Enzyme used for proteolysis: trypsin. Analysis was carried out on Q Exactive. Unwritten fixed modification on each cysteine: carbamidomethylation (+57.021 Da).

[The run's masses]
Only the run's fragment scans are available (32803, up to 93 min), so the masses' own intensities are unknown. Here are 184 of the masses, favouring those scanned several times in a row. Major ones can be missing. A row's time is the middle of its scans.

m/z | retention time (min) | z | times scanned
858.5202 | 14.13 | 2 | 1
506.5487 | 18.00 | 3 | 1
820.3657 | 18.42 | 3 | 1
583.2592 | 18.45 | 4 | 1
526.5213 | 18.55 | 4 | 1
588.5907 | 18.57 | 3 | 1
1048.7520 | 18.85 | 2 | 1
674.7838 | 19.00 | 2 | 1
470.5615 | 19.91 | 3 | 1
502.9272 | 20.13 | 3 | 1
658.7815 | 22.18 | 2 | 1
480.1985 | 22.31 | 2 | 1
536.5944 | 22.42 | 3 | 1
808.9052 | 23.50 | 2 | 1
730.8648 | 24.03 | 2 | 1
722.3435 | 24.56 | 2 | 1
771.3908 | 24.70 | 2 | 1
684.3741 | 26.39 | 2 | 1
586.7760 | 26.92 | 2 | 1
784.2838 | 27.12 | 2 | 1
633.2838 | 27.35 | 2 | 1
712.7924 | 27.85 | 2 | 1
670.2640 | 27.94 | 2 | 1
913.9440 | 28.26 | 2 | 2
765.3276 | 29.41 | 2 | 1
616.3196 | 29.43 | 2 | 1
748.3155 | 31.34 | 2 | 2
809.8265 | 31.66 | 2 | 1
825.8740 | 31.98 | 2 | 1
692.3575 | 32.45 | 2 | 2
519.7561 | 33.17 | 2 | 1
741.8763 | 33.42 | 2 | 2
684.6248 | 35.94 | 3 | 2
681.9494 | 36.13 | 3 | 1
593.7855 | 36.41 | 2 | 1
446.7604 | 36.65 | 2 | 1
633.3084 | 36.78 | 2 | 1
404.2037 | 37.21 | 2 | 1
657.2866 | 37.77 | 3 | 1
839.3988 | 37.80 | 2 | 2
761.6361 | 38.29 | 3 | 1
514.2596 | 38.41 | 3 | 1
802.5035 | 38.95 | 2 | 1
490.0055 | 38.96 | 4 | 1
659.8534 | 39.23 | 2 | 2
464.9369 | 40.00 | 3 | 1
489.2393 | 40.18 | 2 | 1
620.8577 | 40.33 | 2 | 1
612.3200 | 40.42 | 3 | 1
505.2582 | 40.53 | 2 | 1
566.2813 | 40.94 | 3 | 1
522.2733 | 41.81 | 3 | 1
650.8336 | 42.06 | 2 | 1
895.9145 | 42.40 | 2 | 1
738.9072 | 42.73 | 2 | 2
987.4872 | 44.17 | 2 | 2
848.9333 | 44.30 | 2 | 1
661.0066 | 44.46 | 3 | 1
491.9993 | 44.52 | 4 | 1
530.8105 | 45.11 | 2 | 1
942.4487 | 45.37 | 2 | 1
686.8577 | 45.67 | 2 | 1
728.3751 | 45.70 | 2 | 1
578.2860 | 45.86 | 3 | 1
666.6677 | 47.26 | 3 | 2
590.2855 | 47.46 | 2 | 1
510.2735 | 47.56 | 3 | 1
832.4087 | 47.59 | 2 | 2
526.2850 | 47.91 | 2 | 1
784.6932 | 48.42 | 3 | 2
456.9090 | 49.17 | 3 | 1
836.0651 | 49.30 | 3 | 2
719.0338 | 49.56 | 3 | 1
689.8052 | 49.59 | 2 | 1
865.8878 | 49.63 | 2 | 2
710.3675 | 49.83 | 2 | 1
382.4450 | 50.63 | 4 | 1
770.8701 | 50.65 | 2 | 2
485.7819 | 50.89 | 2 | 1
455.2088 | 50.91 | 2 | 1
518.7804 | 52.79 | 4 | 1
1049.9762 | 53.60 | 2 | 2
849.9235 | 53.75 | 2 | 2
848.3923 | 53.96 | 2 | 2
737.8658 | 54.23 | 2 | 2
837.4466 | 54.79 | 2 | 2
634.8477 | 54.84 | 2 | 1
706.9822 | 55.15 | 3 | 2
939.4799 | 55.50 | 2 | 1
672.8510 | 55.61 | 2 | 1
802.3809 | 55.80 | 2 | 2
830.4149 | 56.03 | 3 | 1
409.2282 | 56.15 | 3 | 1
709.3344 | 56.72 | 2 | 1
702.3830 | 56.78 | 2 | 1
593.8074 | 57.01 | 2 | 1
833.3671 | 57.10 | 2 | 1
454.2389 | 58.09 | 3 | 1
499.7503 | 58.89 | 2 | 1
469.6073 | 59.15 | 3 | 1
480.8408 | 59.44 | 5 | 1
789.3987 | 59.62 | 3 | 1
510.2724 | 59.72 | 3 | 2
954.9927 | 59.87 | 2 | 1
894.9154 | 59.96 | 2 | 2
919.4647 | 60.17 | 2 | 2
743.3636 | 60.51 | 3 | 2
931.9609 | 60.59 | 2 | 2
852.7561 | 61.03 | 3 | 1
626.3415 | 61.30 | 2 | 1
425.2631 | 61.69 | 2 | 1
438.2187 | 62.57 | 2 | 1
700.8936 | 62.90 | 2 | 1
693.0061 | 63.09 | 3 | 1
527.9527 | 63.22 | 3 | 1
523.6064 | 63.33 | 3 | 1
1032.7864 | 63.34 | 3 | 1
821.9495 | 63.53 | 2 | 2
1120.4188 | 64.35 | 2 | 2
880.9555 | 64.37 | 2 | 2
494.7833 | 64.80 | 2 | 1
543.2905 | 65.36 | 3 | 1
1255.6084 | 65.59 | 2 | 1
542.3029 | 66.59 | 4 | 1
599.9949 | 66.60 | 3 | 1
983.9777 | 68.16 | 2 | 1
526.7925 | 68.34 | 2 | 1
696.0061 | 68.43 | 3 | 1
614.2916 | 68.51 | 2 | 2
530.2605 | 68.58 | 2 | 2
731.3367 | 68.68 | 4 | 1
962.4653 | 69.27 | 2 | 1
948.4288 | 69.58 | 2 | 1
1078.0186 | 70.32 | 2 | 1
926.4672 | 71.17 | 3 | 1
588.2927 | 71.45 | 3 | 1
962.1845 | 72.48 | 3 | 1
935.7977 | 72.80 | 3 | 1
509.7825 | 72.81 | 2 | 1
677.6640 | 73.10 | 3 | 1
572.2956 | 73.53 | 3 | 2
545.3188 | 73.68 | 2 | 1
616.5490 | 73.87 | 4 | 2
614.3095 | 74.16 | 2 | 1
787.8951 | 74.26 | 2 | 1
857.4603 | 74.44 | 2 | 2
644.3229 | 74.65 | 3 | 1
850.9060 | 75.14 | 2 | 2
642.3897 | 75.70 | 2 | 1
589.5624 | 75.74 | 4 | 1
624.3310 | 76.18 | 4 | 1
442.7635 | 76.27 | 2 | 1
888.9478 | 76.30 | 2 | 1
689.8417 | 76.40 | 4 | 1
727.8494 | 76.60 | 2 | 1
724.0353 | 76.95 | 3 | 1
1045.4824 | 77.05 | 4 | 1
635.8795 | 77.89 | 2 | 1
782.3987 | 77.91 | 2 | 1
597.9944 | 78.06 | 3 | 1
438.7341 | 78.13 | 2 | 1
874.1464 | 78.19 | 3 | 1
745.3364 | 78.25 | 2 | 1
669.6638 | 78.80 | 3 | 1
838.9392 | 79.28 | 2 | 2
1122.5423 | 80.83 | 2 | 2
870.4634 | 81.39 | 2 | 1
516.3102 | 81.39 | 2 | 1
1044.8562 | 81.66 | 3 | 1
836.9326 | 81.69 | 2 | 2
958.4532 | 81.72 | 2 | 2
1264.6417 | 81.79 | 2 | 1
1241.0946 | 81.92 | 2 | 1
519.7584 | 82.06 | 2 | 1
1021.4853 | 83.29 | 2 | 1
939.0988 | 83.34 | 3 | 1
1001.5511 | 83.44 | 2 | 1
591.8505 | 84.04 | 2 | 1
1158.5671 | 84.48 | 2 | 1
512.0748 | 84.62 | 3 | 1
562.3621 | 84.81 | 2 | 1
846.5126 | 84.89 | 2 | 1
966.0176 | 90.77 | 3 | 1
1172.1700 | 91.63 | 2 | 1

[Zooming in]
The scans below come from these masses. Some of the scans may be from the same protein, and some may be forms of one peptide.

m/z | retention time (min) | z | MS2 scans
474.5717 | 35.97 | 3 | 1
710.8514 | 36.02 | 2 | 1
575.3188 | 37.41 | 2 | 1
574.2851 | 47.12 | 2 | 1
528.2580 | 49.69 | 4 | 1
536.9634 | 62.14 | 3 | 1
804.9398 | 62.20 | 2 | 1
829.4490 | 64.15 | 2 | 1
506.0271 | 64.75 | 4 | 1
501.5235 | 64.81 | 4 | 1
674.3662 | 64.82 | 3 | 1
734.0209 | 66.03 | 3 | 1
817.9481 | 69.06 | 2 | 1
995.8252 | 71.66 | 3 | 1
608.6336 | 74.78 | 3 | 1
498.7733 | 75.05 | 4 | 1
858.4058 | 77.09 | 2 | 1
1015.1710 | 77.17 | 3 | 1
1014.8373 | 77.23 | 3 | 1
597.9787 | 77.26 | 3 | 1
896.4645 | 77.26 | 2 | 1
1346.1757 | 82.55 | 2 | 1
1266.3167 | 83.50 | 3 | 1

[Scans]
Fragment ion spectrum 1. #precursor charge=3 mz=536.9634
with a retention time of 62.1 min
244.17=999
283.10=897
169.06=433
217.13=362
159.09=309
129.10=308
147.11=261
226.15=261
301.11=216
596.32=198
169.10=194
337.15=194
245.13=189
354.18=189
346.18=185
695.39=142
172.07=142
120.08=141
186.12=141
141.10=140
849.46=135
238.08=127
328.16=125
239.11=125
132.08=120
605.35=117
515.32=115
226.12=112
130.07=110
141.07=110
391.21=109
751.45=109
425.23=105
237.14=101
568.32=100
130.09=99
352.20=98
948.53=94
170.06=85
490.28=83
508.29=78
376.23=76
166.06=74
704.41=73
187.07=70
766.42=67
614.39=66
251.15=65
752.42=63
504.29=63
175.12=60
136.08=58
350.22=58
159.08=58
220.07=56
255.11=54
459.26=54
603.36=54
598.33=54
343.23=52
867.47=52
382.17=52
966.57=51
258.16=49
Peak assignments: 147.11 is y1, 244.17 is y2, 343.23 is y3, 515.32 is y5, 258.16 is y5²⁺, 614.39 is y6, 751.45 is y7, 376.23 is y7²⁺, 187.07 is b2, 301.11 is b3, 129.10 is y1-H2O, 130.09 is y1-NH3, 226.15 is y2-H2O, 169.06 is b2-H2O, 283.10 is b3-H2O, 382.17 is b4-H2O, 159.08 is a2, 328.16 is internal-PFT-H2O, 346.18 is internal-PFT, 350.22 is internal-LHV, 352.20 is internal-TLH, 459.26 is internal-PFTL, 596.32 is internal-PFTLH, 695.39 is internal-PFTLHV, 120.08 is immonium F
Peptide: EGNVPFTLHVATVPK [99%]

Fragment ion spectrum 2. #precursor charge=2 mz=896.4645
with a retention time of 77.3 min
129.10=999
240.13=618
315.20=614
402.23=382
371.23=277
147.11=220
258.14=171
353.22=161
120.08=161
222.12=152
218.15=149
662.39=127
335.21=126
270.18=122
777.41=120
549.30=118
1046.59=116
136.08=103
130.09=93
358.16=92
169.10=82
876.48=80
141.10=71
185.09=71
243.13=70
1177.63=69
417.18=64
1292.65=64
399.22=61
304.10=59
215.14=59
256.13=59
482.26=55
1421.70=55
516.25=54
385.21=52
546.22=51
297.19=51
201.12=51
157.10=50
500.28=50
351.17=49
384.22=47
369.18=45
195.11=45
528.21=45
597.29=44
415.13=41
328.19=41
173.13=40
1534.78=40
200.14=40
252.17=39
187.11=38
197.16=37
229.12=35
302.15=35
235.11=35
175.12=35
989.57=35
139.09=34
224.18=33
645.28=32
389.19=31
Peak assignments: 147.11 is y1, 218.15 is y2, 315.20 is y3, 402.23 is y4, 549.30 is y5, 662.39 is y6, 777.41 is y7, 876.48 is y8, 989.57 is y9, 1046.59 is y10, 1177.63 is y11, 1292.65 is y12, 1421.70 is y13, 1534.78 is y14, 258.14 is b2, 371.23 is b3, 129.10 is y1-H2O, 130.09 is y1-NH3, 200.14 is y2-H2O, 201.12 is y2-NH3, 297.19 is y3-H2O, 384.22 is y4-H2O, 385.21 is y4-NH3, 240.13 is b2-H2O, 353.22 is b3-H2O, 482.26 is b4-H2O, 597.29 is b5-H2O, 141.10 is internal-PA-CO, 157.10 is internal-SP-CO, 169.10 is internal-PA, 185.09 is internal-SP, 215.14 is internal-LE-CO, 229.12 is internal-DL, 235.11 is internal-FS, 243.13 is internal-LE, 256.13 is internal-SPA, 270.18 is internal-GLV, 302.15 is internal-MGL, 304.10 is internal-DMG, 328.19 is internal-LVD, 358.16 is internal-LED, 417.18 is internal-DMGL, 120.08 is immonium F
Peptide: EKLEDMGLVDLFSPAK [99%]

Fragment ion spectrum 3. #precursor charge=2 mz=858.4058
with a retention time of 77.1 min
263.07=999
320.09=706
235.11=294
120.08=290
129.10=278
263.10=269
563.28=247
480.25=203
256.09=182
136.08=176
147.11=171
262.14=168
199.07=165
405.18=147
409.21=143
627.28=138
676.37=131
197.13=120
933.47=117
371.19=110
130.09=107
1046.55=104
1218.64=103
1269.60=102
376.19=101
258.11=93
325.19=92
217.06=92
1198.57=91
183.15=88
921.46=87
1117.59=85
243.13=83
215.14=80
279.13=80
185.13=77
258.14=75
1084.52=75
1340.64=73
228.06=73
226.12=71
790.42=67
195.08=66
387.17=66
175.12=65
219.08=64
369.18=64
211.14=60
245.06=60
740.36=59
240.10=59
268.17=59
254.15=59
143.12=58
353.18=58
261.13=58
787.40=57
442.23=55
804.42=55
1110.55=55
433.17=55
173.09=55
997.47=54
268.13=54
Peak assignments: 279.13 is y2, 790.42 is y6, 921.46 is y7, 1084.52 is y8, 1198.57 is y9, 1269.60 is y10, 1340.64 is y11, 263.10 is b2, 376.19 is b3, 261.13 is y2-H2O, 235.11 is a2, 120.08 is immonium F, 136.08 is immonium Y
Peptide: DFLAANYMNLQRPY [90%]

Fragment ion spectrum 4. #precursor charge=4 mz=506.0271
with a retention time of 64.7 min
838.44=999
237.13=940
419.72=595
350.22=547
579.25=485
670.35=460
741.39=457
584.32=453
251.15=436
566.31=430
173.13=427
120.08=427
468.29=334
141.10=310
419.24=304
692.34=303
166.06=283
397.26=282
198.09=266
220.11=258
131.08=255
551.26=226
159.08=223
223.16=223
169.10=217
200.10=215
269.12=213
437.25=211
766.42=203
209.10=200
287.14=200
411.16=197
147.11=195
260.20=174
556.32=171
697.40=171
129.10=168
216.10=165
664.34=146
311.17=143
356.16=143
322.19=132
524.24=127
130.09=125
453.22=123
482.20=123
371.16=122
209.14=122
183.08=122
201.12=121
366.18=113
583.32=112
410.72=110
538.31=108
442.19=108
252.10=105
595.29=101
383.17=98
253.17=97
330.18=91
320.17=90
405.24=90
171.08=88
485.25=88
Peak assignments: 147.11 is y1, 260.20 is y2, 397.26 is y3, 468.29 is y4, 583.32 is y5, 670.35 is y6, 741.39 is y7, 838.44 is y8, 419.72 is y8²⁺, 237.13 is b2, 350.22 is b3, 437.25 is b4, 584.32 is b5, 697.40 is b6, 129.10 is y1-H2O, 130.09 is y1-NH3, 410.72 is y8-H2O²⁺, 419.24 is b4-H2O, 566.31 is b5-H2O, 766.42 is b7-H2O, 209.14 is a2, 556.32 is a5, 131.08 is internal-SA-CO, 141.10 is internal-PA-CO, 159.08 is internal-SA, 169.10 is internal-PA, 173.13 is internal-LS-CO, 198.09 is internal-QS-H2O, 200.10 is internal-AQ, 201.12 is internal-LS, 209.10 is internal-AH, 216.10 is internal-QS, 223.16 is internal-HL-CO, 251.15 is internal-HL, 269.12 is internal-SAQ-H2O, 287.14 is internal-SAQ, 322.19 is internal-AHL, 371.16 is internal-PASD, 411.16 is internal-SDAH, 442.19 is internal-PASDA, 485.25 is internal-HLSF, 579.25 is internal-PASDAH, 120.08 is immonium F
Peptide: VHLSFLSAQSLPASDAHLK [99%]

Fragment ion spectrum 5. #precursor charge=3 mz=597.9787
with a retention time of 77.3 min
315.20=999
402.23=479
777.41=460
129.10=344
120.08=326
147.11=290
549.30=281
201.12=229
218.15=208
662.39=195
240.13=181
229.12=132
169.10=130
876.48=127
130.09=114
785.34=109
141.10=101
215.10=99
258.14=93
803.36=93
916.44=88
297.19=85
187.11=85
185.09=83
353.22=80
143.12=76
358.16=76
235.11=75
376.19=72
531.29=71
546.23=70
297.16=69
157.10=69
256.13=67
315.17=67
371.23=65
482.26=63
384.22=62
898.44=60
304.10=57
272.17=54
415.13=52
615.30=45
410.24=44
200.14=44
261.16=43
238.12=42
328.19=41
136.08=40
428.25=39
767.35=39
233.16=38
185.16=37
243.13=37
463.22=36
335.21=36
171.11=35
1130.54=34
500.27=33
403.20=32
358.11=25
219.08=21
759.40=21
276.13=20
The same neutral mass as scan 2, at another charge and at about the same time. Recurring here: that scan's y1, y2, y3, y4, y5, y6, y7 and y8.
Peak assignments: 147.11 is y1, 218.15 is y2, 315.20 is y3, 402.23 is y4, 549.30 is y5, 662.39 is y6, 777.41 is y7, 876.48 is y8, 258.14 is b2, 371.23 is b3, 500.27 is b4, 615.30 is b5, 803.36 is b7, 916.44 is b8, 1130.54 is b10, 129.10 is y1-H2O, 130.09 is y1-NH3, 200.14 is y2-H2O, 201.12 is y2-NH3, 297.19 is y3-H2O, 384.22 is y4-H2O, 531.29 is y5-H2O, 759.40 is y7-H2O, 240.13 is b2-H2O, 353.22 is b3-H2O, 482.26 is b4-H2O, 785.34 is b7-H2O, 141.10 is internal-PA-CO, 143.12 is internal-GL-CO, 157.10 is internal-SP-CO, 169.10 is internal-PA, 171.11 is internal-GL, 185.09 is internal-SP, 187.11 is internal-VD-CO, 215.10 is internal-VD, 229.12 is internal-DL, 233.16 is internal-LF-CO, 235.11 is internal-FS, 238.12 is internal-SPA-H2O, 243.13 is internal-LE, 256.13 is internal-SPA, 261.16 is internal-LF, 304.10 is internal-DMG, 328.19 is internal-LVD, 358.16 is internal-LED, 376.19 is internal-DLF, 403.20 is internal-FSPA, 463.22 is internal-DLFS, 120.08 is immonium F
Peptide: EKLEDMGLVDLFSPAK [99%]

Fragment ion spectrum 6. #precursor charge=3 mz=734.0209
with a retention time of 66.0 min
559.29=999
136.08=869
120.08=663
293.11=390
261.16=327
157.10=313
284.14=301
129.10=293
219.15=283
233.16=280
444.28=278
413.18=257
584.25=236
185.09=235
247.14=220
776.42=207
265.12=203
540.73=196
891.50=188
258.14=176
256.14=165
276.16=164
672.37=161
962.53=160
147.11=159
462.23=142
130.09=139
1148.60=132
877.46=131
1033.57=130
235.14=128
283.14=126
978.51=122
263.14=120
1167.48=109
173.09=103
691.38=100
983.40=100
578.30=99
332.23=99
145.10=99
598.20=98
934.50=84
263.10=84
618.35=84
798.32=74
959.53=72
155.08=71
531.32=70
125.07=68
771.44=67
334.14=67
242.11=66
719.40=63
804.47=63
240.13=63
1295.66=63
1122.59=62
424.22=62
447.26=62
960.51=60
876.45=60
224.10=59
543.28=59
Peak assignments: 147.11 is y1, 276.16 is y2, 462.23 is y3, 559.29 is y4, 672.37 is y5, 771.44 is y6, 934.50 is y7, 1033.57 is y8, 1148.60 is y9, 185.09 is b2, 242.11 is b3, 1167.48 is b11, 584.25 is b11²⁺, 129.10 is y1-H2O, 130.09 is y1-NH3, 258.14 is y2-H2O, 224.10 is b3-H2O, 157.10 is a2, 283.14 is internal-PGQ, 413.18 is internal-PWE, 136.08 is immonium Y
Peptide: SPGQSLHCNADVYVIPWEK [99%]
Likely also present: VFLGDKEIGYVTTGTSSPSLK, charge 3, m/z 733.72; its peaks: 247.14 is b2, 444.28 is y4, 531.32 is y5, 618.35 is y6, 719.40 is y7, 776.42 is y8, 877.46 is y9, 978.51 is y10, 1122.59 is b10

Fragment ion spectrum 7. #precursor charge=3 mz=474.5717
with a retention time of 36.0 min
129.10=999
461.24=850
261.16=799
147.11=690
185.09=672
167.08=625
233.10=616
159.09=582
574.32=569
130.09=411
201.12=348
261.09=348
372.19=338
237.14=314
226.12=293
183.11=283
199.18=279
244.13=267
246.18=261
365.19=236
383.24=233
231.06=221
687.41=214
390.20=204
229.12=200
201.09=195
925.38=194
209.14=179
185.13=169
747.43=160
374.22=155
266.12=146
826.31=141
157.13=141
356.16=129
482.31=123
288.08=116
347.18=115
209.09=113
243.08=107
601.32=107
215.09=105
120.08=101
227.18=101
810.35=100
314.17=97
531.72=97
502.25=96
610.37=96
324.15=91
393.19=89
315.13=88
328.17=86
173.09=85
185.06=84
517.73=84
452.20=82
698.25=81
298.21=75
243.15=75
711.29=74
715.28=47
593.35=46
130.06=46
Peak assignments: 147.11 is y1, 246.18 is y2, 383.24 is y3, 482.31 is y4, 610.37 is y5, 747.43 is y6, 374.22 is y6²⁺, 229.12 is b2, 129.10 is y1-H2O, 130.09 is y1-NH3, 593.35 is y5-NH3, 201.12 is a2, 288.08 is internal-DDG, 365.19 is internal-HQV, 452.20 is internal-WHQ, 502.25 is internal-HQVH, 159.09 is immonium W
Peptide: LDDGSWHQVHVK as its M+1 isotope [99%]

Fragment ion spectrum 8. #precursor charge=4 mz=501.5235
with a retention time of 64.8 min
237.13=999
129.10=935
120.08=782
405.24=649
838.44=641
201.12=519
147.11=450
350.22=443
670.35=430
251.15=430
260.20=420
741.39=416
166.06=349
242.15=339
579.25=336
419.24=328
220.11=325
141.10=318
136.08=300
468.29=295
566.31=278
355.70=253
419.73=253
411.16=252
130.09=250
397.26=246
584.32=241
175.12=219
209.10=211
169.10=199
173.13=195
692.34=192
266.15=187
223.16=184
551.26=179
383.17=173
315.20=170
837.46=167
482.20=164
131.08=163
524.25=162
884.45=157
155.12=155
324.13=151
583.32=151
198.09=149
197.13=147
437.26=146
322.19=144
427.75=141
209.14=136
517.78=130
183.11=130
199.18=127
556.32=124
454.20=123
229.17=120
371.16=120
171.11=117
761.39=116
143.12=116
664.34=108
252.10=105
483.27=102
Against scan 4, the neutral mass is about 18.01 Da lighter. Shared peaks include that scan's y2, y3, y4, y5, y6, y7, y8 and y8²⁺.
Peak assignments: 147.11 is y1, 260.20 is y2, 397.26 is y3, 468.29 is y4, 583.32 is y5, 670.35 is y6, 741.39 is y7, 838.44 is y8, 419.73 is y8²⁺, 237.13 is b2, 350.22 is b3, 584.32 is b5, 837.46 is b8, 419.24 is b8²⁺, 483.27 is b9²⁺, 129.10 is y1-H2O, 130.09 is y1-NH3, 566.31 is b5-H2O, 517.78 is b10-H2O²⁺, 209.14 is a2, 556.32 is a5, 141.10 is internal-PA-CO, 155.12 is internal-LS[-18.0106]-CO, 169.10 is internal-PA, 173.13 is internal-LS-CO, 183.11 is internal-LS[-18.0106], 201.12 is internal-LS, 209.10 is internal-AH, 223.16 is internal-HL-CO, 251.15 is internal-HL, 322.19 is internal-AHL, 324.13 is internal-DAH, 371.16 is internal-PASD, 411.16 is internal-SDAH, 579.25 is internal-PASDAH, 120.08 is immonium F
Peptide: VHLSFLS[-18.0106]AQSLPASDAHLK [50%]; VHLSFLSAQS[-18.0106]LPASDAHLK [25%]; VHLS[-18.0106]FLSAQSLPASDAHLK [5%]; other [20%]

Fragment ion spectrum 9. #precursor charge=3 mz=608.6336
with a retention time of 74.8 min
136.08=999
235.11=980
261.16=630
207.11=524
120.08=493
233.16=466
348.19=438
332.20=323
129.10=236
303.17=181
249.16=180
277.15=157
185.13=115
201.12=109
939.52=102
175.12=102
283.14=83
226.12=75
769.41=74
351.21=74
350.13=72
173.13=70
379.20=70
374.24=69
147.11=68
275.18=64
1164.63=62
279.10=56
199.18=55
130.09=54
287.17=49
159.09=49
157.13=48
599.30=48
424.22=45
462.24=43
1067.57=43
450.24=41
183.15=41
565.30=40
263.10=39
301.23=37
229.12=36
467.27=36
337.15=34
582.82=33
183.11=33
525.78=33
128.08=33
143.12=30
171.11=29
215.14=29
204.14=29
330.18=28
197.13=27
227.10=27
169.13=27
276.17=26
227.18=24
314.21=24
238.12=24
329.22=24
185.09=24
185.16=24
Peak assignments: 175.12 is y1, 276.17 is y2, 462.24 is y3, 599.30 is y4, 769.41 is y6, 939.52 is y8, 1067.57 is y9, 1164.63 is y10, 582.82 is y10²⁺, 235.11 is b2, 350.13 is b3, 525.78 is y9-NH3²⁺, 207.11 is a2, 143.12 is internal-GI-CO, 171.11 is internal-GI, 226.12 is internal-PQ, 263.10 is internal-DF, 279.10 is internal-YD, 283.14 is internal-PQG, 120.08 is immonium F, 136.08 is immonium Y, 159.09 is immonium W
Peptide: AYDFYPQGIGLHWTR [99%]

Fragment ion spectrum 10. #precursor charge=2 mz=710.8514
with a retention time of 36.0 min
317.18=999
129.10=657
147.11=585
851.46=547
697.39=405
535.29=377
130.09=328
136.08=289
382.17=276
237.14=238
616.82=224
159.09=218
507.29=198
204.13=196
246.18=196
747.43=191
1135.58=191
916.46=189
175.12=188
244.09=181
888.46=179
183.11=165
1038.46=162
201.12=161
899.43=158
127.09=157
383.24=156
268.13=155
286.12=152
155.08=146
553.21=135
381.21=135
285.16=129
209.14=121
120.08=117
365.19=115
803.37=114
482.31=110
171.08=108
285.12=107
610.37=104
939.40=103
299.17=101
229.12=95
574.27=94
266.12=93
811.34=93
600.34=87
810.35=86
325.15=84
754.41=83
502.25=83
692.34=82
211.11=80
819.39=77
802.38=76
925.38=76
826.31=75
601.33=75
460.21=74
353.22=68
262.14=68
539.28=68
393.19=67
Peak assignments: 147.11 is y1, 246.18 is y2, 383.24 is y3, 482.31 is y4, 610.37 is y5, 747.43 is y6, 539.28 is y9²⁺, 229.12 is b2, 811.34 is b7, 939.40 is b8, 1038.46 is b9, 129.10 is y1-H2O, 130.09 is y1-NH3, 502.25 is y8-NH3²⁺, 211.11 is b2-H2O, 201.12 is a2, 365.19 is internal-HQV, 159.09 is immonium W
Peptide: LDDGSWHQVHVK [99%]

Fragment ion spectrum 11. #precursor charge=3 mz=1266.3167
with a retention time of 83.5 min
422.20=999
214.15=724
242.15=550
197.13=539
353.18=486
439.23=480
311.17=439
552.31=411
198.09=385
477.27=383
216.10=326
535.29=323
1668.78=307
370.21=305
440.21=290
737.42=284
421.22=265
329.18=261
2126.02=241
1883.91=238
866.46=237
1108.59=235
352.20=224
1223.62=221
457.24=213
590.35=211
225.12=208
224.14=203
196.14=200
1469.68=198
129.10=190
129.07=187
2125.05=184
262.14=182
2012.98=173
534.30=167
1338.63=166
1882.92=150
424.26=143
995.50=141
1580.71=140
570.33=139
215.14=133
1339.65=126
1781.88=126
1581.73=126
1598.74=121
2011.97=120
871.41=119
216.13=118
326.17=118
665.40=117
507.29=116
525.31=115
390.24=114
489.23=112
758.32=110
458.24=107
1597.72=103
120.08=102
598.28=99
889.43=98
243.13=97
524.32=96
Peak assignments: 262.14 is y2, 390.24 is y3, 477.27 is y4, 590.35 is y5, 737.42 is y6, 866.46 is y7, 995.50 is y8, 1108.59 is y9, 1223.62 is y10, 1338.63 is y11, 1469.68 is y12, 1597.72 is y13, 1668.78 is y14, 1781.88 is y15, 1882.92 is y16, 2011.97 is y17, 2125.05 is y18, 242.15 is b2, 370.21 is b3, 457.24 is b4, 570.33 is b5, 129.10 is y1-H2O, 1580.71 is y13-NH3, 224.14 is b2-H2O, 225.12 is b2-NH3, 352.20 is b3-H2O, 353.18 is b3-NH3, 439.23 is b4-H2O, 440.21 is b4-NH3, 552.31 is b5-H2O, 665.40 is b6-H2O, 214.15 is a2, 197.13 is internal-IT-H2O, 198.09 is internal-QS-H2O, 215.14 is internal-IT, 216.10 is internal-QS, 311.17 is internal-IQS-H2O, 329.18 is internal-IQS, 120.08 is immonium F, 1598.74 is y13 13C, 1883.91 is y16 13C, 2012.98 is y17 13C
Peptide: QIQSIITATSANTELVLETLAQMDDLEEFLSKDK as its M+2 isotope [98%]

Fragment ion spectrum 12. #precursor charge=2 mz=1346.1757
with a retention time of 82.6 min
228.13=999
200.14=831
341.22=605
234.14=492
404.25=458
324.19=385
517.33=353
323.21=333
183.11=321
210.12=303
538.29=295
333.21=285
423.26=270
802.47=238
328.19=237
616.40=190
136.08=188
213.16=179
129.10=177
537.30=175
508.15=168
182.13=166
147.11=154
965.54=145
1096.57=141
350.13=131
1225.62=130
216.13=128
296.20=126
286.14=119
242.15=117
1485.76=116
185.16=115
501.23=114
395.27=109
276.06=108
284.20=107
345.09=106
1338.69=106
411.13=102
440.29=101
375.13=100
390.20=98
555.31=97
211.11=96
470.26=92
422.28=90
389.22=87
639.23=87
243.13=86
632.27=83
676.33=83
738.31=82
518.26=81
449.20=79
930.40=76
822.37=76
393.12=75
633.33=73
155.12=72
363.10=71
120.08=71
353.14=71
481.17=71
Peak assignments: 147.11 is y1, 234.14 is y2, 333.21 is y3, 404.25 is y4, 517.33 is y5, 616.40 is y6, 802.47 is y8, 1096.57 is y10, 1225.62 is y11, 1338.69 is y12, 1485.76 is y13, 228.13 is b2, 341.22 is b3, 440.29 is b4, 555.31 is b5, 129.10 is y1-H2O, 216.13 is y2-H2O, 210.12 is b2-H2O, 211.11 is b2-NH3, 323.21 is b3-H2O, 324.19 is b3-NH3, 422.28 is b4-H2O, 423.26 is b4-NH3, 537.30 is b5-H2O, 538.29 is b5-NH3, 200.14 is a2, 185.16 is internal-VI-CO, 213.16 is internal-VI, 242.15 is internal-LQ, 243.13 is internal-LE, 276.06 is internal-DC, 284.20 is internal-VLA, 286.14 is internal-GEV, 328.19 is internal-IVD, 345.09 is internal-DCS-H2O, 350.13 is internal-YGE, 363.10 is internal-DCS, 375.13 is internal-VDC, 389.22 is internal-LQF, 390.20 is internal-FLE, 393.12 is internal-CSY-H2O, 411.13 is internal-CSY, 449.20 is internal-YGEV, 481.17 is internal-EMYG, 518.26 is internal-QFLE, 120.08 is immonium F, 136.08 is immonium Y
Peptide: QVIVDCSYLQFLEMYGEVLAVSK [99%]

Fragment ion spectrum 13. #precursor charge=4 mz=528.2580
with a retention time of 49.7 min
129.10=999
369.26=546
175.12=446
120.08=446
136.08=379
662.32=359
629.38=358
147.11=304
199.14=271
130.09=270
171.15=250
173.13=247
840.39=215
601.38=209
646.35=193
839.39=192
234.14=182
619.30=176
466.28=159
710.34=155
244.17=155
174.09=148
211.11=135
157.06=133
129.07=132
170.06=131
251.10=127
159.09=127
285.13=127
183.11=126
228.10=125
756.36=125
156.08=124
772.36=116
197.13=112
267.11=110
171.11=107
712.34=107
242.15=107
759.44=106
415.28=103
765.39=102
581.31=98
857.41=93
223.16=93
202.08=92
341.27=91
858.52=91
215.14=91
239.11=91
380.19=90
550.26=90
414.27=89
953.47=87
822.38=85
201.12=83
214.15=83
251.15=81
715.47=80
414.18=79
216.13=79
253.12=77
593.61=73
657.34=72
Peak assignments: 147.11 is y1, 234.14 is y2, 619.30 is y6, 756.36 is y7, 857.41 is y8, 202.08 is b2, 839.39 is b14²⁺, 129.10 is y1-H2O, 130.09 is y1-NH3, 216.13 is y2-H2O, 840.39 is y8-NH3, 550.26 is b9-NH3²⁺, 174.09 is a2, 380.19 is internal-IEH, 414.18 is internal-EHF, 120.08 is immonium F
Peptide: NSLQIEHFFHTHGEQASK [90%]
Likely also present: RLVPYLEEDYKR, charge 3, m/z 527.62; its peaks: 175.12 is y1, 369.26 is b3, 466.28 is y3, 581.31 is y4, 629.38 is b5, 710.34 is y5

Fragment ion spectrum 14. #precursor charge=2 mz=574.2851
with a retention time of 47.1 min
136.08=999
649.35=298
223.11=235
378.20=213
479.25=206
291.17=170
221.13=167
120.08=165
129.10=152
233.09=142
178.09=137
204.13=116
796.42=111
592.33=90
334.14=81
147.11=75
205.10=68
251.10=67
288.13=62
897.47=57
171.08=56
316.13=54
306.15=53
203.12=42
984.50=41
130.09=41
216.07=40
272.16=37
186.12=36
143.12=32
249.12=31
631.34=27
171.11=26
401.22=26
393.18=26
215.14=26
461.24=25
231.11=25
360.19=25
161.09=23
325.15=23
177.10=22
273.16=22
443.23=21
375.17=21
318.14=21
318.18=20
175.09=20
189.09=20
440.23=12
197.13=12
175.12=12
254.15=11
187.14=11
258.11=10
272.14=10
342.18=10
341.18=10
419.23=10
Peak assignments: 147.11 is y1, 204.13 is y2, 291.17 is y3, 378.20 is y4, 479.25 is y5, 592.33 is y6, 649.35 is y7, 796.42 is y8, 897.47 is y9, 984.50 is y10, 251.10 is b2, 129.10 is y1-H2O, 130.09 is y1-NH3, 186.12 is y2-H2O, 273.16 is y3-H2O, 360.19 is y4-H2O, 461.24 is y5-H2O, 631.34 is y7-H2O, 440.23 is y9-H2O²⁺, 233.09 is b2-H2O, 334.14 is b3-H2O, 223.11 is a2, 143.12 is internal-GL-CO, 161.09 is internal-ST-CO, 171.08 is internal-ST-H2O, 171.11 is internal-GL, 177.10 is internal-FG-CO, 187.14 is internal-LT-CO, 189.09 is internal-ST, 197.13 is internal-LT-H2O, 205.10 is internal-FG, 215.14 is internal-LT, 221.13 is internal-TF-CO, 231.11 is internal-TF-H2O, 249.12 is internal-TF, 288.13 is internal-TFG-H2O, 306.15 is internal-TFG, 318.18 is internal-FGL, 393.18 is internal-STFG, 419.23 is internal-TFGL, 120.08 is immonium F, 136.08 is immonium Y
Peptide: YSTFGLTSSGK [99%]

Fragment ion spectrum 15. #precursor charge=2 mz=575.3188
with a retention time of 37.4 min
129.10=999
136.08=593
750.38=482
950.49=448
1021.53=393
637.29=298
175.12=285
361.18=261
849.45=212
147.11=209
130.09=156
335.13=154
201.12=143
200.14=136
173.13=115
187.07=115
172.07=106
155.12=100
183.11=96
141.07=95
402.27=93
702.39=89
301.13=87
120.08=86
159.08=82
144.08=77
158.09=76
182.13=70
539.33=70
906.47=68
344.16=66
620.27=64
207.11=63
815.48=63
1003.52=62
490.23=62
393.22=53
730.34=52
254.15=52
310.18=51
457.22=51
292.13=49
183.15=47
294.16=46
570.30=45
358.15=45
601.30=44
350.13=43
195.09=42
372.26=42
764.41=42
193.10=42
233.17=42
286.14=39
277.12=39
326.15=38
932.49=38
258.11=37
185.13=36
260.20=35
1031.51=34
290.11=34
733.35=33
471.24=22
Peak assignments: 175.12 is y1, 361.18 is y3, 490.23 is y4, 637.29 is y5, 750.38 is y6, 849.45 is y7, 950.49 is y8, 1021.53 is y9, 200.14 is b2, 158.09 is y1-NH3, 344.16 is y3-NH3, 620.27 is y5-NH3, 733.35 is y6-NH3, 932.49 is y8-H2O, 1003.52 is y9-H2O, 182.13 is b2-H2O, 183.11 is b2-NH3, 159.08 is internal-EG-CO, 173.13 is internal-TV-CO, 187.07 is internal-EG, 201.12 is internal-TV, 277.12 is internal-FE, 120.08 is immonium F
Peptide: KATVLFEGER [99%]
Likely also present: NGYLYHGVVK, charge 2, m/z 575.31; its peaks: 147.11 is y1, 172.07 is b2, 335.13 is b3, 402.27 is y4, 539.33 is y5, 702.39 is y6, 815.48 is y7

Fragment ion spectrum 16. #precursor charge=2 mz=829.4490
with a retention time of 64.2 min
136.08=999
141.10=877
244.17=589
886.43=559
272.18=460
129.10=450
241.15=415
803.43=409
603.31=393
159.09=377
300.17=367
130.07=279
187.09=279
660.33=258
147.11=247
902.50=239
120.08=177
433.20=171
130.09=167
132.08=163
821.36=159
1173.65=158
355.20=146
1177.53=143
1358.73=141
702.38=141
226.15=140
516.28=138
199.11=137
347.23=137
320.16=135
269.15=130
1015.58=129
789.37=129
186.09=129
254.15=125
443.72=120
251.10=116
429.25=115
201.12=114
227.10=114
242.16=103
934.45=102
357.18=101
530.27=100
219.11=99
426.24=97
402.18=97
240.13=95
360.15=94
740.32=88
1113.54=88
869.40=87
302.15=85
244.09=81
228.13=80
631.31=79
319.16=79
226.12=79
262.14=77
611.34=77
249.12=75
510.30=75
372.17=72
Peak assignments: 147.11 is y1, 244.17 is y2, 429.25 is y4, 516.28 is y5, 603.31 is y6, 702.38 is y7, 803.43 is y8, 902.50 is y9, 1015.58 is y10, 1173.65 is y12, 1358.73 is y14, 300.17 is b2, 129.10 is y1-H2O, 130.09 is y1-NH3, 226.15 is y2-H2O, 355.20 is y3-NH3, 272.18 is a2, 360.15 is internal-SSGQ, 372.17 is internal-WGQ, 159.09 is immonium W
Peptide: LWGQGTLVTVSSGQPK [99%]

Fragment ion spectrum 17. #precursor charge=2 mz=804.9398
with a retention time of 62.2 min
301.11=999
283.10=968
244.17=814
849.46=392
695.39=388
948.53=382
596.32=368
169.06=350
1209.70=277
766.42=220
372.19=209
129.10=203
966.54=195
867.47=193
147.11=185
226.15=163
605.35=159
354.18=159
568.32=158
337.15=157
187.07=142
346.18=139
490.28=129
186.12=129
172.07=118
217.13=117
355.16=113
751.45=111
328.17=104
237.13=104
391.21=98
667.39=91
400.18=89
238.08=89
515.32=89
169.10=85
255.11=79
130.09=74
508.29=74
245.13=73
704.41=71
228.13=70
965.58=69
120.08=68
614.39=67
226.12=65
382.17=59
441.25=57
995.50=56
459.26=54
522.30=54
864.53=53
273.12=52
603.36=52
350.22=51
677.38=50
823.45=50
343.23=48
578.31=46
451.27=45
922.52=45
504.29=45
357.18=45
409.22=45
The same neutral mass as scan 1, in a different charge state and at about the same time. Shared peaks include that scan's b2, b3, y1, y2, y3, y5, y6 and y7.
Peak assignments: 147.11 is y1, 244.17 is y2, 343.23 is y3, 515.32 is y5, 614.39 is y6, 751.45 is y7, 864.53 is y8, 965.58 is y9, 1209.70 is y11, 605.35 is y11²⁺, 187.07 is b2, 301.11 is b3, 400.18 is b4, 995.50 is b9, 129.10 is y1-H2O, 130.09 is y1-NH3, 226.15 is y2-H2O, 169.06 is b2-H2O, 283.10 is b3-H2O, 382.17 is b4-H2O, 273.12 is a3, 372.19 is a4, 172.07 is internal-GN, 217.13 is internal-PF-CO, 237.13 is internal-HV, 245.13 is internal-PF, 328.17 is internal-PFT-H2O, 346.18 is internal-PFT, 350.22 is internal-LHV, 409.22 is internal-HVAT, 451.27 is internal-TLHV, 459.26 is internal-PFTL, 596.32 is internal-PFTLH, 695.39 is internal-PFTLHV, 120.08 is immonium F
Peptide: EGNVPFTLHVATVPK [99%]

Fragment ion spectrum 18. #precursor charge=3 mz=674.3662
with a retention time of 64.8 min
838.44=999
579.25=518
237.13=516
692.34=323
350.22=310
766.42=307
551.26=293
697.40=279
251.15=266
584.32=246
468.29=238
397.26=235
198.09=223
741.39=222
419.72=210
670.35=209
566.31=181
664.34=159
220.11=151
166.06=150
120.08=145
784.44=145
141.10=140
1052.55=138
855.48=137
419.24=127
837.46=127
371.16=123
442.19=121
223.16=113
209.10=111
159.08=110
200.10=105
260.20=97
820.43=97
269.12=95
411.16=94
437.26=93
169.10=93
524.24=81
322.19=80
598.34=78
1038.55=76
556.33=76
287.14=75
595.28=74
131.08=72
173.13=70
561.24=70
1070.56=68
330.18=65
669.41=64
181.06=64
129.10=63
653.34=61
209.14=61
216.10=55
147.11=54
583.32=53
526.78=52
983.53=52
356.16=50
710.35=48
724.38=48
The same neutral mass as scan 4, at another charge and at about the same time. Recurring here: scan 4's y2, y3, y4, y5, y6, y7, y8 and y8²⁺.
Peak assignments: 147.11 is y1, 260.20 is y2, 397.26 is y3, 468.29 is y4, 583.32 is y5, 670.35 is y6, 741.39 is y7, 838.44 is y8, 419.72 is y8²⁺, 1038.55 is y10, 237.13 is b2, 350.22 is b3, 437.26 is b4, 584.32 is b5, 697.40 is b6, 784.44 is b7, 855.48 is b8, 983.53 is b9, 1070.56 is b10, 129.10 is y1-H2O, 820.43 is y8-H2O, 419.24 is b4-H2O, 566.31 is b5-H2O, 766.42 is b7-H2O, 837.46 is b8-H2O, 1052.55 is b10-H2O, 526.78 is b10-H2O²⁺, 209.14 is a2, 556.33 is a5, 669.41 is a6, 131.08 is internal-SA-CO, 141.10 is internal-PA-CO, 159.08 is internal-SA, 169.10 is internal-PA, 198.09 is internal-QS-H2O, 200.10 is internal-AQ, 209.10 is internal-AH, 216.10 is internal-QS, 223.16 is internal-HL-CO, 251.15 is internal-HL, 269.12 is internal-SAQ-H2O, 287.14 is internal-SAQ, 322.19 is internal-AHL, 371.16 is internal-PASD, 411.16 is internal-SDAH, 442.19 is internal-PASDA, 579.25 is internal-PASDAH, 120.08 is immonium F
Peptide: VHLSFLSAQSLPASDAHLK [99%]

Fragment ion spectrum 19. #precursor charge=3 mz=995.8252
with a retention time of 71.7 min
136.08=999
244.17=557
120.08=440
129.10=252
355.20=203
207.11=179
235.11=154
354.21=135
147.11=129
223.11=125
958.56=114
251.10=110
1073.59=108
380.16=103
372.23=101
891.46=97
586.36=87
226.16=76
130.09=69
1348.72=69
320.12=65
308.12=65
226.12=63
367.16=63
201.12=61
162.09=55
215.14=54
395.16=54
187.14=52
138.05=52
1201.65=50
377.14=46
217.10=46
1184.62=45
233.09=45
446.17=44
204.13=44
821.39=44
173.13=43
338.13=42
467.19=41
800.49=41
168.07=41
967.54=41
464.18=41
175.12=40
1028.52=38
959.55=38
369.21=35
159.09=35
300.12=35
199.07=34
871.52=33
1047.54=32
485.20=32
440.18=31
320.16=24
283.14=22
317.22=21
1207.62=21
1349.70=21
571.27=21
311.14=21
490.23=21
Peak assignments: 147.11 is y1, 244.17 is y2, 372.23 is y3, 586.36 is y5, 800.49 is y7, 871.52 is y8, 958.56 is y9, 1073.59 is y10, 1201.65 is y11, 1348.72 is y12, 1047.54 is y19²⁺, 235.11 is b2, 485.20 is b4, 129.10 is y1-H2O, 130.09 is y1-NH3, 226.16 is y2-H2O, 354.21 is y3-H2O, 355.20 is y3-NH3, 1184.62 is y11-NH3, 217.10 is b2-H2O, 380.16 is b3-H2O, 467.19 is b4-H2O, 207.11 is a2, 173.13 is internal-SL-CO, 187.14 is internal-TL-CO, 201.12 is internal-SL, 215.14 is internal-TL, 223.11 is internal-SY-CO, 226.12 is internal-QP, 233.09 is internal-SY-H2O, 251.10 is internal-SY, 308.12 is internal-SGY, 320.12 is internal-SYS-H2O, 338.13 is internal-SYS, 395.16 is internal-YSSG, 120.08 is immonium F, 136.08 is immonium Y
Peptide: FSYSSGYVSLSSENKFQN[+0.9840]SATLTIQPK as its M+1 isotope [90%]

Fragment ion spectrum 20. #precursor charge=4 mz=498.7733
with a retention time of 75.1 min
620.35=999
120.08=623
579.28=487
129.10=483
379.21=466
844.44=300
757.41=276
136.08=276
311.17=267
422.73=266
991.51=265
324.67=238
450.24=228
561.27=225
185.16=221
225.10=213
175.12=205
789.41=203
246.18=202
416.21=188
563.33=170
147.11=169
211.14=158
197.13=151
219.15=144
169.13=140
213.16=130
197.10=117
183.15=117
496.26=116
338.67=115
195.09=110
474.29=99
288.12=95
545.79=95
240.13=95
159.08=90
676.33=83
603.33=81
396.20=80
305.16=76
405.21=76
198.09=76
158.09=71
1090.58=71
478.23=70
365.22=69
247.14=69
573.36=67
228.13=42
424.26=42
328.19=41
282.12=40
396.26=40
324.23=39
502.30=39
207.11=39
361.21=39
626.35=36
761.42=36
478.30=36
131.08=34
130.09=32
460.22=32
Peak assignments: 175.12 is y1, 450.24 is y4, 563.33 is y5, 620.35 is y6, 757.41 is y7, 379.21 is y7²⁺, 844.44 is y8, 422.73 is y8²⁺, 991.51 is y9, 496.26 is y9²⁺, 1090.58 is y10, 545.79 is y10²⁺, 159.08 is b2, 288.12 is b3, 416.21 is b4, 579.28 is b5, 676.33 is b6, 338.67 is b6²⁺, 789.41 is b7, 158.09 is y1-NH3, 305.16 is y2-NH3, 603.33 is y6-NH3, 561.27 is b5-H2O, 131.08 is a2, 761.42 is a7, 183.15 is internal-PL-CO, 185.16 is internal-IV-CO, 195.09 is internal-HG, 197.10 is internal-SH-CO, 211.14 is internal-PL, 213.16 is internal-IV, 219.15 is internal-VF-CO, 225.10 is internal-SH, 228.13 is internal-GLG, 247.14 is internal-VF, 282.12 is internal-SHG, 324.23 is internal-PLI, 478.23 is internal-GEKY, 502.30 is internal-KYPL, 120.08 is immonium F, 136.08 is immonium Y
Peptide: TGEKYPLIVFSHGLGAFR [99%]

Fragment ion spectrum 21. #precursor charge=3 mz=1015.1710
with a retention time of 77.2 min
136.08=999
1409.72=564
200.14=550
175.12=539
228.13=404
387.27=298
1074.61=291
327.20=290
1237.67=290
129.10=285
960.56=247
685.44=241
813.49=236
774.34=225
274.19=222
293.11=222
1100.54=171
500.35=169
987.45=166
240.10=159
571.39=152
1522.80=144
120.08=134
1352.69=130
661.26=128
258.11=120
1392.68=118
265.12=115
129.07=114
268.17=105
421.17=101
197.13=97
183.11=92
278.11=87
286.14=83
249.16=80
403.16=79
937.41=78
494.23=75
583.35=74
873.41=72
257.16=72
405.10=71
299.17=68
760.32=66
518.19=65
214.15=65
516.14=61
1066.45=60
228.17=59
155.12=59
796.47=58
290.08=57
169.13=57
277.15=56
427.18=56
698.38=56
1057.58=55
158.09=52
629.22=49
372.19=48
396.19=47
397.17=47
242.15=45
Peak assignments: 175.12 is y1, 274.19 is y2, 387.27 is y3, 500.35 is y4, 571.39 is y5, 685.44 is y6, 813.49 is y7, 960.56 is y8, 1074.61 is y9, 1237.67 is y10, 1352.69 is y11, 1409.72 is y12, 1522.80 is y13, 228.13 is b2, 327.20 is b3, 583.35 is b5, 698.38 is b6, 987.45 is b8, 494.23 is b8²⁺, 1100.54 is b9, 158.09 is y1-NH3, 257.16 is y2-NH3, 796.47 is y7-NH3, 1057.58 is y9-NH3, 1392.68 is y12-NH3, 200.14 is a2, 214.15 is internal-QL-CO, 240.10 is internal-EQ-H2O, 242.15 is internal-QL, 249.16 is internal-LY-CO, 258.11 is internal-EQ, 265.12 is internal-YE-CO, 277.15 is internal-LY, 278.11 is internal-YN, 286.14 is internal-LGD, 290.08 is internal-CE, 293.11 is internal-YE, 299.17 is internal-QLG, 372.19 is internal-KQN[+0.9840], 403.16 is internal-CEL, 405.10 is internal-N[+0.9840]CE, 518.19 is internal-N[+0.9840]CEL, 120.08 is immonium F, 136.08 is immonium Y
Peptide: NLVKQN[+0.9840]CELYEQLGDYNFQNALLVR as its M+1 isotope [90%]

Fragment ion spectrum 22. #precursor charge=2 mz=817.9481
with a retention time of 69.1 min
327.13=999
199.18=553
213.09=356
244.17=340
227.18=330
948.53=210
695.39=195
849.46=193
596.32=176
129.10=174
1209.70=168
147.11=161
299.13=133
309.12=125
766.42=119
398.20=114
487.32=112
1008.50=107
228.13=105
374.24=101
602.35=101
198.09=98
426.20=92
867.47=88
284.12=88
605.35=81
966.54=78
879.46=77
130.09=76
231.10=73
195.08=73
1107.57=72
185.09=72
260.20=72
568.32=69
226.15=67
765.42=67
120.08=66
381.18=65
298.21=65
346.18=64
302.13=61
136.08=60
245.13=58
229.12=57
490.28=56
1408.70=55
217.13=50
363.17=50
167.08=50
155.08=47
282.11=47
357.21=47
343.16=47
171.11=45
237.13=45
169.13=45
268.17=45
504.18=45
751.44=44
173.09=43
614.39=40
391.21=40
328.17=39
Relative to scan 1, this peptide measures about 26.01 Da heavier. Shared peaks include that scan's y1, y2, y6 and y7. Shifted by that mass: that scan's b2 to 213.09, b3 to 327.13.
Peak assignments: 147.11 is y1, 244.17 is y2, 614.39 is y6, 751.44 is y7, 1209.70 is y11, 605.35 is y11²⁺, 213.09 is b2, 327.13 is b3, 426.20 is b4, 129.10 is y1-H2O, 130.09 is y1-NH3, 226.15 is y2-H2O, 195.08 is b2-H2O, 309.12 is b3-H2O, 185.09 is a2, 299.13 is a3, 398.20 is a4, 155.08 is internal-AT-H2O, 171.11 is internal-VA, 173.09 is internal-AT, 217.13 is internal-PF-CO, 237.13 is internal-HV, 245.13 is internal-PF, 328.17 is internal-PFT-H2O, 346.18 is internal-PFT, 596.32 is internal-PFTLH, 695.39 is internal-PFTLHV, 120.08 is immonium F
Peptide: [+26.0157]-EGNVPFTLHVATVPK [85%]; other [15%]

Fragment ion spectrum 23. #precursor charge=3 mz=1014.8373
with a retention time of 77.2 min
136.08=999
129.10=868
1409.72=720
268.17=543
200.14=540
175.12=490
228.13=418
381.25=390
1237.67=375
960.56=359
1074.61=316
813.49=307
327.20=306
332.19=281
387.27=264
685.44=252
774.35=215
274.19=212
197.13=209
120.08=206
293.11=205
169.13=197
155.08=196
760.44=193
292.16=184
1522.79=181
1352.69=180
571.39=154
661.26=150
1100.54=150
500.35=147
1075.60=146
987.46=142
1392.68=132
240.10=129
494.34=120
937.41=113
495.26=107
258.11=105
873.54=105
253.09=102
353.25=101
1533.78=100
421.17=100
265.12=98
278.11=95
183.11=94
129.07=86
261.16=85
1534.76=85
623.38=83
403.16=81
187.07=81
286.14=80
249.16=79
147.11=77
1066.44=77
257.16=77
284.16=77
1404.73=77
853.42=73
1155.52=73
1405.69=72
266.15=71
Peak assignments: 175.12 is y1, 274.19 is y2, 387.27 is y3, 500.35 is y4, 571.39 is y5, 685.44 is y6, 813.49 is y7, 960.56 is y8, 1074.61 is y9, 1237.67 is y10, 1352.69 is y11, 1409.72 is y12, 1522.79 is y13, 228.13 is b2, 327.20 is b3, 987.46 is b8, 1100.54 is b9, 257.16 is y2-NH3, 1392.68 is y12-NH3, 200.14 is a2, 240.10 is internal-EQ-H2O, 258.11 is internal-EQ, 265.12 is internal-YE-CO, 278.11 is internal-YN, 286.14 is internal-LGD, 293.11 is internal-YE, 120.08 is immonium F, 136.08 is immonium Y
Peptide: NLVKQN[+0.9840]CELYEQLGDYNFQNALLVR [70%]; NLVKQ[+0.9840]NCELYEQLGDYNFQNALLVR [15%]; other [15%]

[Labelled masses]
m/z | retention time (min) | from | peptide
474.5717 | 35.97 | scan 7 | LDDGSWHQVHVK as its M+1 isotope
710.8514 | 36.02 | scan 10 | LDDGSWHQVHVK
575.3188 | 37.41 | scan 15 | KATVLFEGER
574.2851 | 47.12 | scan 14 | YSTFGLTSSGK
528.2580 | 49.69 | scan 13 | NSLQIEHFFHTHGEQASK
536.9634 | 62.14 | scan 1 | EGNVPFTLHVATVPK
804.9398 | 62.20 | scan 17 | EGNVPFTLHVATVPK
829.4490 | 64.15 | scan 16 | LWGQGTLVTVSSGQPK
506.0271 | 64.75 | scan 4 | VHLSFLSAQSLPASDAHLK
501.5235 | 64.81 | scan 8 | VHLSFLS[-18.0106]AQSLPASDAHLK (site uncertain)
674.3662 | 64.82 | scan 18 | VHLSFLSAQSLPASDAHLK
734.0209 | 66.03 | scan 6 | SPGQSLHCNADVYVIPWEK
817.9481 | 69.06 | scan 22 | [+26.0157]-EGNVPFTLHVATVPK
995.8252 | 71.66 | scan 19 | FSYSSGYVSLSSENKFQN[+0.9840]SATLTIQPK as its M+1 isotope
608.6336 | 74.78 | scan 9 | AYDFYPQGIGLHWTR
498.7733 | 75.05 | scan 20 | TGEKYPLIVFSHGLGAFR
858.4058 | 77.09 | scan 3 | DFLAANYMNLQRPY
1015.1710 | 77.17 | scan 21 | NLVKQN[+0.9840]CELYEQLGDYNFQNALLVR as its M+1 isotope
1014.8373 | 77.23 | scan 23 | NLVKQN[+0.9840]CELYEQLGDYNFQNALLVR (site uncertain)
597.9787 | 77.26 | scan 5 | EKLEDMGLVDLFSPAK
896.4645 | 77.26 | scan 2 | EKLEDMGLVDLFSPAK
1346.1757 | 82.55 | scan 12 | QVIVDCSYLQFLEMYGEVLAVSK
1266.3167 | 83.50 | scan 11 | QIQSIITATSANTELVLETLAQMDDLEEFLSKDK as its M+2 isotope